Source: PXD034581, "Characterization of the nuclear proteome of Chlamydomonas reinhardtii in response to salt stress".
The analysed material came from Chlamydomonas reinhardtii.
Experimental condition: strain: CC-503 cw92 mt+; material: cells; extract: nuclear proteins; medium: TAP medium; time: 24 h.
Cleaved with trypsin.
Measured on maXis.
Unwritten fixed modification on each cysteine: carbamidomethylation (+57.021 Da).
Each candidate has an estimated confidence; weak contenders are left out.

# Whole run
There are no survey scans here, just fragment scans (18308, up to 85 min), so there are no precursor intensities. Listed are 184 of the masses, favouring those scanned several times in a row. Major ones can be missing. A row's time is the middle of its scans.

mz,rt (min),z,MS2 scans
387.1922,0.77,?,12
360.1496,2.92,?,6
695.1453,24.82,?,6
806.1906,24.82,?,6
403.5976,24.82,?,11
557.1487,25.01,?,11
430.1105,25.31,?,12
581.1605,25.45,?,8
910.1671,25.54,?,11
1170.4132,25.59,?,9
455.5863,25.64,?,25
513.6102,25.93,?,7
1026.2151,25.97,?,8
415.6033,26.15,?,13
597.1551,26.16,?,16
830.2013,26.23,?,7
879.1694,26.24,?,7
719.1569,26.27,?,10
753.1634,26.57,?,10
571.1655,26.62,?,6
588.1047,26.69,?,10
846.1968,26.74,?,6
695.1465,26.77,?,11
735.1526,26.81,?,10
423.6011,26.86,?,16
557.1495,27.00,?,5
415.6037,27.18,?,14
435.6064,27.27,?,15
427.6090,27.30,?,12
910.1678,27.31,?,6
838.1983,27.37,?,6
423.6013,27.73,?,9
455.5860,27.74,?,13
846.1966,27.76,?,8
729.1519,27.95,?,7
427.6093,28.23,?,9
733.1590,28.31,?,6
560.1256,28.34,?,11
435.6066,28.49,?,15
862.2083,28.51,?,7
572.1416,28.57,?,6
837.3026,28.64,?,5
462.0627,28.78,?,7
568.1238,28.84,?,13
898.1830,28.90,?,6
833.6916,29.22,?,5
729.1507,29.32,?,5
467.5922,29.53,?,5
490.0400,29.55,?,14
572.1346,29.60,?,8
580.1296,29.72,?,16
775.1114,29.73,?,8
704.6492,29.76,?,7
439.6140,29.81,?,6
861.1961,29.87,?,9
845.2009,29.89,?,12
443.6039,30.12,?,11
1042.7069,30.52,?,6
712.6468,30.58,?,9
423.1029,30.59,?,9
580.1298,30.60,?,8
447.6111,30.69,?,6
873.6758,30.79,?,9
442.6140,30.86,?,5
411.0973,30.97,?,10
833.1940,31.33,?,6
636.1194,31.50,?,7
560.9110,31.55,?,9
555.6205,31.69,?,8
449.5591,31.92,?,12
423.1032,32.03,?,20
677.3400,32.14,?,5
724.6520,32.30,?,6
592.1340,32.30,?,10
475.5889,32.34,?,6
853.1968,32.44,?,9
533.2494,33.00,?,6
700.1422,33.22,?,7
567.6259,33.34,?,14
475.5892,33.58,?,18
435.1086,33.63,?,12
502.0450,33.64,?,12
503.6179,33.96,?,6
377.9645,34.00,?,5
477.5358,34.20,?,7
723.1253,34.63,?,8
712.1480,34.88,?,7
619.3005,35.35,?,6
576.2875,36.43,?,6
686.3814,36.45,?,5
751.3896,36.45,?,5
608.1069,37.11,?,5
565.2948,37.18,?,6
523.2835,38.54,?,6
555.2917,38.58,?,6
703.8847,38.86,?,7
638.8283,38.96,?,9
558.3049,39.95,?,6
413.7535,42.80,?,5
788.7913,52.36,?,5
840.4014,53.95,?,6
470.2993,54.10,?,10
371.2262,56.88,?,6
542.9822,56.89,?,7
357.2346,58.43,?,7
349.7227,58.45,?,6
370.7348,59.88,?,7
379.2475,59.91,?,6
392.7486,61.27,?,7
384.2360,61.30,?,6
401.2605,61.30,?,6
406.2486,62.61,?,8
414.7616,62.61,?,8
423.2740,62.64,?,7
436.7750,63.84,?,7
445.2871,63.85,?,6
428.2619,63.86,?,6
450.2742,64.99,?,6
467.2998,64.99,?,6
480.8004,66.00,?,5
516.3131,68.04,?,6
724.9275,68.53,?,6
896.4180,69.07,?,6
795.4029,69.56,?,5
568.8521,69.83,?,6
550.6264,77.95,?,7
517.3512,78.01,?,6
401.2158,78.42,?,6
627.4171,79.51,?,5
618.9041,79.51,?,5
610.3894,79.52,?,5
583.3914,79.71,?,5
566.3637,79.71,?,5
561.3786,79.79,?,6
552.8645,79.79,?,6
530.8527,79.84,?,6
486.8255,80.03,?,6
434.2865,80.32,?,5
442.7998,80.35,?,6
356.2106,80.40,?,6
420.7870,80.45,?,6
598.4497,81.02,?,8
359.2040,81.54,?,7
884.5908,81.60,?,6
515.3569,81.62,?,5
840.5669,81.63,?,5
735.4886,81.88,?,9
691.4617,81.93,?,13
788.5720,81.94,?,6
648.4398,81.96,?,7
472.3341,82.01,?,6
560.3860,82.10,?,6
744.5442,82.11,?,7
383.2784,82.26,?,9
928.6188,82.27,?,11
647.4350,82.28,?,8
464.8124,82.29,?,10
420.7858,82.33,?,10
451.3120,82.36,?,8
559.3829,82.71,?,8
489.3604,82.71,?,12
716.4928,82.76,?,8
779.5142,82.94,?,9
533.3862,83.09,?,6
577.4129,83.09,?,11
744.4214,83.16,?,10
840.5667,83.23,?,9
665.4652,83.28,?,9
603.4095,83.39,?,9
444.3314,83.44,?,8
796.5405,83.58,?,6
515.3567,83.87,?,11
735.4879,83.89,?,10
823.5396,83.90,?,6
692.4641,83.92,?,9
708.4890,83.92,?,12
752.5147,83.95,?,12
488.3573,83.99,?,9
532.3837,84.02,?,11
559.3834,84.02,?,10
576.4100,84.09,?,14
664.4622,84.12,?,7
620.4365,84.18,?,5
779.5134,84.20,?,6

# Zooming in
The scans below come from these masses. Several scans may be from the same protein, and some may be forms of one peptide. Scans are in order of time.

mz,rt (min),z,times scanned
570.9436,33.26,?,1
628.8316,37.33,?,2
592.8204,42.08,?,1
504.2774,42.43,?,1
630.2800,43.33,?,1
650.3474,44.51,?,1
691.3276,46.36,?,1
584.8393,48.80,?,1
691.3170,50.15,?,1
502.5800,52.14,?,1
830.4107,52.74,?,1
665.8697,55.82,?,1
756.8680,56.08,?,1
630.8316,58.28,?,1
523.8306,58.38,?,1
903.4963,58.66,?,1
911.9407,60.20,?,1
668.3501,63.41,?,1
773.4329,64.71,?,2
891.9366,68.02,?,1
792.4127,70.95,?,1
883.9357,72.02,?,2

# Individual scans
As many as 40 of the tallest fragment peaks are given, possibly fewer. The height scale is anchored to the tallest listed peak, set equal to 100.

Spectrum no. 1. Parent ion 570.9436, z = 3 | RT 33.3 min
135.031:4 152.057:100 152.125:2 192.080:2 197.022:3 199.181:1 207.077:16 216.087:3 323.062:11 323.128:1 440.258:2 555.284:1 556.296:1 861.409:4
ID: LIEKENEDNADAPPR, probability 0.60
Protein: Chromatin-remodelling complex ATPase ISWI2 (CHLRE_12g508150v5, Q4JLR9), if the peptide is right
Ion assignments: 199.181 a2, 440.258 y4, 555.284 y5

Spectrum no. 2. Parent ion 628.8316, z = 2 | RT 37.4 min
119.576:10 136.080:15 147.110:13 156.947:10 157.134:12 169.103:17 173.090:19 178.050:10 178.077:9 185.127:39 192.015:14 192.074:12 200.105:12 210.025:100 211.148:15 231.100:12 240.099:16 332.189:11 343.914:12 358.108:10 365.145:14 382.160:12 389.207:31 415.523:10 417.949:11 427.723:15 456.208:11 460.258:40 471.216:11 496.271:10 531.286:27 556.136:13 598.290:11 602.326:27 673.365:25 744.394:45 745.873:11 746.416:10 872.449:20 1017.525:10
ID: LAAEQAAAAAGGGAK, probability 0.99
Protein: Uncharacterized protein (CHLRE_08g370601v5, A0A2K3DH93)
Ion assignments: 147.110 y1, 157.134 a2, 185.127 b2, 332.189 y4, 389.207 y5, 460.258 y6, 531.286 y7, 602.326 y8, 673.365 y9, 744.394 y10, 872.449 y11

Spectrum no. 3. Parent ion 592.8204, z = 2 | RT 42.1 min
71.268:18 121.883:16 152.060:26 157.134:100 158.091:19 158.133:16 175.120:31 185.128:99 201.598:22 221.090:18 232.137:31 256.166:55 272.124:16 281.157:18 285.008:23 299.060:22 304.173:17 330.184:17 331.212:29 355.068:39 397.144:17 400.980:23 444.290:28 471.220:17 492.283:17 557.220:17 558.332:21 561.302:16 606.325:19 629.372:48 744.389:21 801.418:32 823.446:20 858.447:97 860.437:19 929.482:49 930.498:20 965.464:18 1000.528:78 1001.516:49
ID: AIAAGGDANIVGR, probability 0.99
Protein: Uncharacterized protein (CHLRE_08g370601v5, A0A2K3DH93)
Ion assignments: 157.134 a2, 158.091 y1-NH3, 175.120 y1, 185.128 b2, 232.137 y2, 256.166 b3, 331.212 y3, 444.290 y4, 558.332 y5, 629.372 y6, 744.389 y7, 801.418 y8, 858.447 y9, 929.482 y10, 1000.528 y11

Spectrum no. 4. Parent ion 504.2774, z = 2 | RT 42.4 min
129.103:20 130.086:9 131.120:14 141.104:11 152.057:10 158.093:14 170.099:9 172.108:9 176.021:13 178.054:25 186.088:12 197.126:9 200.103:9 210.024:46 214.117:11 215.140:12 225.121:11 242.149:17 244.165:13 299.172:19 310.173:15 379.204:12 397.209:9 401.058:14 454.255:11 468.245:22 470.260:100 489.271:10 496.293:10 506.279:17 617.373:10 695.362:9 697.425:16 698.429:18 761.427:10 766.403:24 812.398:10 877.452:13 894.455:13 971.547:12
ID: LQANIASYK, probability 0.99
Protein: CBM20 domain-containing protein (CHLRE_09g394621v5, A0A2K3DEH1)
Ion assignments: 130.086 y1-NH3, 225.121 b2-NH3, 242.149 b2, 310.173 y2, 379.204 y3-H2O, 397.209 y3, 468.245 y4, 695.362 y6, 766.403 y7, 877.452 y8-NH3, 894.455 y8

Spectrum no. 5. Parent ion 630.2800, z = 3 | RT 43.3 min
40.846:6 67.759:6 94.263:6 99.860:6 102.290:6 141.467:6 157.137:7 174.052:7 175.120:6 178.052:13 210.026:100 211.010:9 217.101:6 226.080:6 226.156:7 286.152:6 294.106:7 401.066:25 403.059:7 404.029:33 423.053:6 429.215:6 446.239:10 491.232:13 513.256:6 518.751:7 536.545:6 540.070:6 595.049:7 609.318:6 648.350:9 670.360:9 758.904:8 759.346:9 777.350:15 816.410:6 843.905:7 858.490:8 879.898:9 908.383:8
ID: MADLERQHMEAMEAAR, probability 0.70
Protein: CBM20 domain-containing protein (CHLRE_09g394621v5, A0A2K3DEH1), if the peptide is right
Ion assignments: 175.120 y1, 429.215 y4-NH3, 446.239 y4, 491.232 b8^2, 759.346 y7-H2O, 777.350 y7, 843.905 y14^2, 908.383 y8

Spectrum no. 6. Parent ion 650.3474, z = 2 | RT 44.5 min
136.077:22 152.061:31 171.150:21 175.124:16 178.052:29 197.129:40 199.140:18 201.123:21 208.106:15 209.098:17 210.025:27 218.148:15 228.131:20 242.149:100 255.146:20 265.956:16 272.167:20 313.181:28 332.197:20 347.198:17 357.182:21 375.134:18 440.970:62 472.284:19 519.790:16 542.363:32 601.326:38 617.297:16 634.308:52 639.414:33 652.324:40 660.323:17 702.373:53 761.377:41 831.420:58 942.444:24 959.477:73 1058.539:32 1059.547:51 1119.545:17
ID: AAVVQETESLPR, probability 0.99
Protein: CBM20 domain-containing protein (CHLRE_09g394621v5, A0A2K3DEH1)
Ion assignments: 242.149 b3, 255.146 y2-NH3, 272.167 y2, 472.284 y4, 601.326 y5, 702.373 y6, 831.420 y7, 942.444 y8-NH3, 959.477 y8, 1058.539 y9

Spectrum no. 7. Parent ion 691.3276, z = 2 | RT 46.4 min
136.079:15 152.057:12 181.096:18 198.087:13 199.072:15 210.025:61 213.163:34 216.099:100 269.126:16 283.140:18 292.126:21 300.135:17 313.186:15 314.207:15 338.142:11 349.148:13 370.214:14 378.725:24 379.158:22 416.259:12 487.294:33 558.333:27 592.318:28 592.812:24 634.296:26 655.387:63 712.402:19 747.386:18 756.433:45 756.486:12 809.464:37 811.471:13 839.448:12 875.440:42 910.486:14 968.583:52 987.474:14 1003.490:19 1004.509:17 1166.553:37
ID: SQYQGALAEMQR, probability 0.90
Protein: CBM20 domain-containing protein (CHLRE_09g394621v5, A0A2K3DEH1)
Ion assignments: 198.087 b2-H2O, 199.072 b2-NH3, 216.099 b2, 313.186 GALA internal, 349.148 YQG internal, 379.158 b3, 634.296 y5, 747.386 y6, 875.440 y8, 1003.490 y9, 1166.553 y10

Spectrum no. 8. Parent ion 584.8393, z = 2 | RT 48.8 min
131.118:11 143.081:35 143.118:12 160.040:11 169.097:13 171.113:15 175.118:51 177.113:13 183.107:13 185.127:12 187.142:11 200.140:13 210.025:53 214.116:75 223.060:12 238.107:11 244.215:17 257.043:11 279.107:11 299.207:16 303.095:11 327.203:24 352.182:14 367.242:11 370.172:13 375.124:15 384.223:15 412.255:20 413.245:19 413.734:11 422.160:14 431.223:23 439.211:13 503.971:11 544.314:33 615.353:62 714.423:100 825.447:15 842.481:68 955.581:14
ID: AAALQVALQQR, probability 0.98
Protein: Uncharacterized protein (CHLRE_14g610900v5, A0A2K3CXB6)
Ion assignments: 143.081 b2, 143.118 VA-CO internal, 171.113 VA internal, 175.118 y1, 185.127 AL internal, 214.116 b3, 299.207 a4, 327.203 b4, 384.223 AALQ internal, 412.255 ALQV internal, 544.314 y4, 615.353 y5, 714.423 y6, 825.447 y7-NH3, 842.481 y7, 955.581 y8

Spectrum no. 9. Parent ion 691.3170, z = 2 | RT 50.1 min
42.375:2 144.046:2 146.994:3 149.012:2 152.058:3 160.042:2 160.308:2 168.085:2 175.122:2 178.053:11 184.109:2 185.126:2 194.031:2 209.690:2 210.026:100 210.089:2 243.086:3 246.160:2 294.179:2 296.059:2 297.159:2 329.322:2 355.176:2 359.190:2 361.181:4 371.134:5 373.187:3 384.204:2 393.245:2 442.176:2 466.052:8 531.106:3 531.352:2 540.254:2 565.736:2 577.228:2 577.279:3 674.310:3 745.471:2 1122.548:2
ID: QMQAAFQEAMAR, probability 0.90
Protein: Uncharacterized protein (CHLRE_14g610900v5, A0A2K3CXB6)
Ion assignments: 175.122 y1, 246.160 y2, 371.134 b3-NH3, 442.176 b4-NH3, 577.279 y5, 1122.548 y10

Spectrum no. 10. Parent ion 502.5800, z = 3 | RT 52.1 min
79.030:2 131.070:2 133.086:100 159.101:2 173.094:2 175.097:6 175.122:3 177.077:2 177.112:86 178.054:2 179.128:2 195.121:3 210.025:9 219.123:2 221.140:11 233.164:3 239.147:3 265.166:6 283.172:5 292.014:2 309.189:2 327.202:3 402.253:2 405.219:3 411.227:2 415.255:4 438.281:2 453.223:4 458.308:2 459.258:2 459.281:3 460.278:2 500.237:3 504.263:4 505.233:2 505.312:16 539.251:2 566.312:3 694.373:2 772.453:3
ID: LDTVHGSETLFMR, probability 0.40
Protein: Uncharacterized protein (CHLRE_07g317100v5, A0A2K3DIQ7), if the peptide is right
Ion assignments: 175.122 y1, 411.227 b4-H2O, 453.223 y3, 539.251 y9^2, 566.312 y4

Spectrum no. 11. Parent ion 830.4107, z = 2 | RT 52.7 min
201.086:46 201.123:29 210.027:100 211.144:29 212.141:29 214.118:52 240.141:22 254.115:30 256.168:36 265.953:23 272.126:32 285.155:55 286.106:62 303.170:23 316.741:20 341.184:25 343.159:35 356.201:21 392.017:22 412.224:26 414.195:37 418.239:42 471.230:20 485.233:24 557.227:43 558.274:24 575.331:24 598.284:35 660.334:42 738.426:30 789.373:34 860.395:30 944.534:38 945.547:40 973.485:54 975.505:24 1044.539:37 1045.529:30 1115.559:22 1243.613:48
ID: ESSLQAALAEQEVER, probability 0.99
Protein: CBM20 domain-containing protein (CHLRE_09g394621v5, A0A2K3DEH1)
Ion assignments: 286.106 b3-H2O, 558.274 y10^2, 598.284 b6-H2O, 660.334 y5, 789.373 y6, 860.395 y7, 973.485 y8, 1044.539 y9, 1115.559 y10, 1243.613 y11

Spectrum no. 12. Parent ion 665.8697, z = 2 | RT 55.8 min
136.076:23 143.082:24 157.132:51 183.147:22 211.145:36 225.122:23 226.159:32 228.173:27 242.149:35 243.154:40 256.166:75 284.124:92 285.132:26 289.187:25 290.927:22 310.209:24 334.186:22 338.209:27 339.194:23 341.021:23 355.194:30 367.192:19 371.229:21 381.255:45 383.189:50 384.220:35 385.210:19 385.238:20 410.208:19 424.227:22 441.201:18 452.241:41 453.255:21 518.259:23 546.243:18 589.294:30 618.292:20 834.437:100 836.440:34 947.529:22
ID: AALQLPGEVYAAK, probability 0.90
Protein: Uncharacterized protein (CHLRE_08g370601v5, A0A2K3DH93)
Ion assignments: 136.076 imm Y, 143.082 b2, 228.173 a3, 256.166 b3, 284.124 PGE internal, 289.187 y3, 384.220 b4, 834.437 y8, 947.529 y9

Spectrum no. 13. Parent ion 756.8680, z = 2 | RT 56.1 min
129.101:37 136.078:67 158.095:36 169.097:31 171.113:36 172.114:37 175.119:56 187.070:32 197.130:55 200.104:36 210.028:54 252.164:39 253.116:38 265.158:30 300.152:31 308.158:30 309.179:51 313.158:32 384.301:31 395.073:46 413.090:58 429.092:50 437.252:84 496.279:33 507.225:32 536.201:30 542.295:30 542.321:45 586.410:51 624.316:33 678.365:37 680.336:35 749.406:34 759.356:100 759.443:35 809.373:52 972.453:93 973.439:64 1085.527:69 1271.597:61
ID: AGLGELYEQDYVR, probability 0.99
Protein: Uncharacterized protein (CHLRE_08g370601v5, A0A2K3DH93)
Ion assignments: 136.078 imm Y, 158.095 y1-NH3, 175.119 y1, 437.252 y3, 536.201 YEQD internal, 680.336 y5, 809.373 y6, 972.453 y7, 1085.527 y8, 1271.597 y10

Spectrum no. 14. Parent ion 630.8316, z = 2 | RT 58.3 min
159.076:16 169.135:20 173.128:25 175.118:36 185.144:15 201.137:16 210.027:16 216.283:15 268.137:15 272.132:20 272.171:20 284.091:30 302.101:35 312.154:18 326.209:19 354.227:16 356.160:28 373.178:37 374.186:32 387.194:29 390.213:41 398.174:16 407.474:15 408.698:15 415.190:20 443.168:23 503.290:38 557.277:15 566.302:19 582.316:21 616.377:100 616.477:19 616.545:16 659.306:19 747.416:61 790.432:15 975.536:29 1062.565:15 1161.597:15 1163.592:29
ID: VGEDLMLLSQR, probability 0.99
Protein: SF-assemblin (Q39618)
Ion assignments: 175.118 y1, 373.178 y3-NH3, 390.213 y3, 503.290 y4, 616.377 y5, 747.416 y6, 975.536 y8, 1161.597 y10

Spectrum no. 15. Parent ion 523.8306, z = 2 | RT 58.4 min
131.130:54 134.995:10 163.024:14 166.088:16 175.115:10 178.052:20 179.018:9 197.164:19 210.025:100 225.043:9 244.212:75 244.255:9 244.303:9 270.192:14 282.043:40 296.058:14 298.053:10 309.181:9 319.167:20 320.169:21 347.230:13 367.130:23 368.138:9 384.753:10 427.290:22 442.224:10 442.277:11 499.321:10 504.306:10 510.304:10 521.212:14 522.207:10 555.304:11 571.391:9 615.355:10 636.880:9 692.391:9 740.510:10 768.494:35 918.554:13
ID: KAIVDLLFK, probability 0.60
Protein: Cas9c (Cas9c, A0A4P8PLM4), if the peptide is right
Ion assignments: 309.181 y5-H2O^2, 442.277 b8-NH3^2, 918.554 y8

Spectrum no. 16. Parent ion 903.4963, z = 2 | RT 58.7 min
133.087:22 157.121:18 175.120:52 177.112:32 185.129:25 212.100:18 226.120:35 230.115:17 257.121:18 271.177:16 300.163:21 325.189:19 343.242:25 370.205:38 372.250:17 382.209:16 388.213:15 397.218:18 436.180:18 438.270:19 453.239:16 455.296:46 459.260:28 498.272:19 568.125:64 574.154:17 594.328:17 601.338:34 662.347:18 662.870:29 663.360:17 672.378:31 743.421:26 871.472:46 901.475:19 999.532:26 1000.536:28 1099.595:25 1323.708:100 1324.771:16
ID: ALAGGLPQVQQAAAAAAAAR, probability 0.99
Protein: Uncharacterized protein (CHLRE_14g610900v5, A0A2K3CXB6)
Ion assignments: 175.120 y1, 185.129 b2, 226.120 PQ internal, 257.121 QQ internal, 300.163 y3-NH3, 325.189 PQV internal, 370.205 b5, 438.270 LPQV internal, 459.260 y5, 601.338 y7, 662.347 y14^2, 672.378 y8, 743.421 y9, 871.472 y10, 999.532 y11, 1000.536 y11 iso1, 1323.708 y14

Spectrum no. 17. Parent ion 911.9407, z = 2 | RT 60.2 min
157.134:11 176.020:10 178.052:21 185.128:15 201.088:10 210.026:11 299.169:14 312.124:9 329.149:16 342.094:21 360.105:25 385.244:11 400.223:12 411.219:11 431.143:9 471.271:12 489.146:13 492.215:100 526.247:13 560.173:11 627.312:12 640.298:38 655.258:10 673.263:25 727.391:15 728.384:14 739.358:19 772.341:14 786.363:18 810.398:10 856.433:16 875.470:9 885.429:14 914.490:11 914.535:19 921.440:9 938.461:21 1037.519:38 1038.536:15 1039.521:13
ID: IAEDDEIVQAVNDYTK, probability 0.99
Protein: SF-assemblin (Q39618)
Ion assignments: 157.134 a2, 185.128 b2, 299.169 VQA internal, 342.094 EDD-H2O internal, 360.105 EDD internal, 411.219 y3, 431.143 AEDD internal, 489.146 EDDE internal, 526.247 y4, 640.298 y5, 655.258 b6-H2O, 673.263 b6, 739.358 y6, 786.363 b7, 810.398 y7, 885.429 b8, 921.440 y8-NH3, 938.461 y8, 1037.519 y9

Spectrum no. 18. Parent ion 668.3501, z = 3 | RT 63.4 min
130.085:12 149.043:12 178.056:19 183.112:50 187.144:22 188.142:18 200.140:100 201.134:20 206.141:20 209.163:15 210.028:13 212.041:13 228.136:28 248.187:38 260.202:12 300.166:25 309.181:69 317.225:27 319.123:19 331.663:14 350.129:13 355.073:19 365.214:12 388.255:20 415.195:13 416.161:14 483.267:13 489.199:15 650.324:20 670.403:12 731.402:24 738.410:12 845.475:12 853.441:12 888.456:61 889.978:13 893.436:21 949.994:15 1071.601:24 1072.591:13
ID: NLADDQFKGAVLDEVAGLK, probability 0.60
Protein: SF-assemblin (Q39618), if the peptide is right
Ion assignments: 130.085 y1-NH3, 200.140 a2, 228.136 b2, 388.255 y4, 731.402 y7, 888.456 y17^2, 1071.601 y11

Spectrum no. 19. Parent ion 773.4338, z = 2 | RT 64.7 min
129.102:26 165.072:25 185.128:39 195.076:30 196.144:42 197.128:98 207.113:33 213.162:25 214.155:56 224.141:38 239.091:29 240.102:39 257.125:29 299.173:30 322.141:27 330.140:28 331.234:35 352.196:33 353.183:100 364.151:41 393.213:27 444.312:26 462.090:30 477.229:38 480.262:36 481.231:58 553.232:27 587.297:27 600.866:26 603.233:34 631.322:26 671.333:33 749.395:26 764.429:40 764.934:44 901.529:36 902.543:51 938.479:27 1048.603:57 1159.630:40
ID: QLQQFTDLQLALK, probability 0.90
Protein: SF-assemblin (Q39618)
Ion assignments: 129.102 y1-H2O, 214.155 a2, 224.141 b2-H2O, 331.234 y3, 352.196 b3-H2O, 353.183 b3-NH3, 364.151 FTD internal, 444.312 y4, 480.262 b4-H2O, 764.429 parent-H2O^2, 764.934 parent-NH3^2, 901.529 y8, 1048.603 y9, 1159.630 y10-NH3

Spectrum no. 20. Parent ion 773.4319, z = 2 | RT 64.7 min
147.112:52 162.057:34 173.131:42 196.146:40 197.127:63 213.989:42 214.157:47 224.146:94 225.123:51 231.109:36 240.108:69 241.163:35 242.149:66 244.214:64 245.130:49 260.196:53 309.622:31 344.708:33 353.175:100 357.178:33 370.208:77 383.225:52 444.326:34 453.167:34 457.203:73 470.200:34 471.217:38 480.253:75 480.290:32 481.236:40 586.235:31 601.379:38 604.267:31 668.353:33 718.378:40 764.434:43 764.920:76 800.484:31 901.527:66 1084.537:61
ID: QLQQFTDLQLALK, probability 0.99
Protein: SF-assemblin (Q39618)
Ion assignments: 147.112 y1, 214.157 a2, 225.123 b2-NH3, 242.149 b2, 260.196 y2, 357.178 DLQ internal, 370.208 b3, 480.253 b4-H2O, 481.236 b4-NH3, 764.434 parent-H2O^2, 764.920 parent-NH3^2, 800.484 y7, 901.527 y8, 1084.537 b9-H2O

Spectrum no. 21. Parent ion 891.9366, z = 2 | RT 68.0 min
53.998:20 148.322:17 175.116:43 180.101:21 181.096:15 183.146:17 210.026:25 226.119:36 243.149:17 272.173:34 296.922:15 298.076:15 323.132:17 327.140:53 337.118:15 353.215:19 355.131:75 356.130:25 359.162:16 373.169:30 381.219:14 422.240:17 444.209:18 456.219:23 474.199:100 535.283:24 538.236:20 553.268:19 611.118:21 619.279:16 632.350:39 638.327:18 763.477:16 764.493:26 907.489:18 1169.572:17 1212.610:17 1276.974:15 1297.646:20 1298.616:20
ID: M(ox)PQLQDFQFFNVPR, probability 0.90
Protein: Chromatin-remodelling complex ATPase ISWI2 (CHLRE_12g508150v5, Q4JLR9)
Ion assignments: 175.116 y1, 181.096 b2-CH4SO, 272.173 y2, 356.130 b3-NH3, 422.240 b4-CH4SO, 632.350 y5, 907.489 y7, 1169.572 y9, 1297.646 y10

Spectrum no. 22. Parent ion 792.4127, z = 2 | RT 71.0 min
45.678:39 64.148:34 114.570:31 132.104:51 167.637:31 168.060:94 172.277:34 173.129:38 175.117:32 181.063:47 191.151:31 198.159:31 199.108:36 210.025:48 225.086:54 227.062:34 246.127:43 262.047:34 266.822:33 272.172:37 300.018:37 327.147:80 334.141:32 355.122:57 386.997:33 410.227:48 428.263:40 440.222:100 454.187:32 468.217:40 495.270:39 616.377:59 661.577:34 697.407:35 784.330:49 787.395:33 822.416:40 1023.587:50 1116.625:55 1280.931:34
ID: (pyro)-QQDIMNAIAAKLER, probability 0.90
Protein: Chromatin-remodelling complex ATPase ISWI2 (CHLRE_12g508150v5, Q4JLR9)
Ion assignments: 175.117 y1, 355.122 b3, 468.217 b4, 616.377 y5, 784.330 b7, 1116.625 y10

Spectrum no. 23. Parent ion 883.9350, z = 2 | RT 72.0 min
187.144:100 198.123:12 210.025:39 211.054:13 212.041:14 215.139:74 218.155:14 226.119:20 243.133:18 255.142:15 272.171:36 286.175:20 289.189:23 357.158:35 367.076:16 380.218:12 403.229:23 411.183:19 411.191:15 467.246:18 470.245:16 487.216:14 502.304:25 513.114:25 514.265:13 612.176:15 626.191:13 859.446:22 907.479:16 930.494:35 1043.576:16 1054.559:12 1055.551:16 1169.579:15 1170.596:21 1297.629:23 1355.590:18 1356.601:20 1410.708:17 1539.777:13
Relative to scan 21, this peptide measures about 16.00 Da lighter. Shared peaks include that scan's y2, y7, y9 and y10.
ID: MPQLQDFQFFNVPR, probability 0.90
Protein: Chromatin-remodelling complex ATPase ISWI2 (CHLRE_12g508150v5, Q4JLR9)
Ion assignments: 255.142 y2-NH3, 272.171 y2, 357.158 b3, 470.245 b4, 907.479 y7, 1054.559 y8, 1169.579 y9, 1297.629 y10, 1410.708 y11

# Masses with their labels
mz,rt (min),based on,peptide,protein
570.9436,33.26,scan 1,LIEKENEDNADAPPR (uncertain),"Chromatin-remodelling complex ATPase ISWI2 (Q4JLR9), if the peptide is right"
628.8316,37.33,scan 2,LAAEQAAAAAGGGAK,Uncharacterized protein (A0A2K3DH93)
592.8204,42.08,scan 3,AIAAGGDANIVGR,Uncharacterized protein (A0A2K3DH93)
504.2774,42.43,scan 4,LQANIASYK,CBM20 domain-containing protein (A0A2K3DEH1)
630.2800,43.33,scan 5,MADLERQHMEAMEAAR (uncertain),"CBM20 domain-containing protein (A0A2K3DEH1), if the peptide is right"
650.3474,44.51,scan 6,AAVVQETESLPR,CBM20 domain-containing protein (A0A2K3DEH1)
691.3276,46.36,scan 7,SQYQGALAEMQR,CBM20 domain-containing protein (A0A2K3DEH1)
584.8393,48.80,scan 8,AAALQVALQQR,Uncharacterized protein (A0A2K3CXB6)
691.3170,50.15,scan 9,QMQAAFQEAMAR,Uncharacterized protein (A0A2K3CXB6)
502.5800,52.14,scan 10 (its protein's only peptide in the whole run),LDTVHGSETLFMR (only a guess),"Uncharacterized protein (A0A2K3DIQ7), if the peptide is right (rests on one peptide)"
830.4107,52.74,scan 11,ESSLQAALAEQEVER,CBM20 domain-containing protein (A0A2K3DEH1)
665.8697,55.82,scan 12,AALQLPGEVYAAK,Uncharacterized protein (A0A2K3DH93)
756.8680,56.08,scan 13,AGLGELYEQDYVR,Uncharacterized protein (A0A2K3DH93)
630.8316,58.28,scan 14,VGEDLMLLSQR,SF-assemblin (Q39618)
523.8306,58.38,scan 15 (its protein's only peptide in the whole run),KAIVDLLFK (uncertain),"Cas9c, if the peptide is right (rests on one peptide)"
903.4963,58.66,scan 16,ALAGGLPQVQQAAAAAAAAR,Uncharacterized protein (A0A2K3CXB6)
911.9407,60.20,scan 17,IAEDDEIVQAVNDYTK,SF-assemblin (Q39618)
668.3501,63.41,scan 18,NLADDQFKGAVLDEVAGLK (uncertain),"SF-assemblin (Q39618), if the peptide is right"
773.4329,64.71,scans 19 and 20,QLQQFTDLQLALK,SF-assemblin (Q39618)
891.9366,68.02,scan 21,M(ox)PQLQDFQFFNVPR,Chromatin-remodelling complex ATPase ISWI2 (Q4JLR9)
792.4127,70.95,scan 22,(pyro)-QQDIMNAIAAKLER,Chromatin-remodelling complex ATPase ISWI2 (Q4JLR9)
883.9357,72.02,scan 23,MPQLQDFQFFNVPR,Chromatin-remodelling complex ATPase ISWI2 (Q4JLR9)

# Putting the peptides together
- Scans 2, 3, 12 and 13: 4 peptides of Uncharacterized protein (CHLRE_08g370601v5, A0A2K3DH93). These scans cover residues 634-646, 714-726, 769-781 and 819-833 of its 858 residues.
- Scans 4, 6, 7 and 11: 4 peptides of CBM20 domain-containing protein (CHLRE_09g394621v5, A0A2K3DEH1). These scans cover residues 843-854, 1181-1189, 1206-1220 and 1622-1633 of its 1816 residues. Scan 5 may belong here too.
- Scans 8, 9 and 16: 3 peptides of Uncharacterized protein (CHLRE_14g610900v5, A0A2K3CXB6). These scans cover residues 153-164, 671-681 and 719-738 of its 817 residues.
- Scans 14, 17, 19 and 20: 3 peptides of SF-assemblin (Q39618). These scans cover residues 108-120, 184-194 and 250-265 of its 276 residues. Scan 18 may belong here too.
- Scans 21, 22 and 23: 2 peptides of Chromatin-remodelling complex ATPase ISWI2 (CHLRE_12g508150v5, Q4JLR9). These scans cover residues 768-781 and 918-931 of its 1086 residues. Scan 1 may belong here too.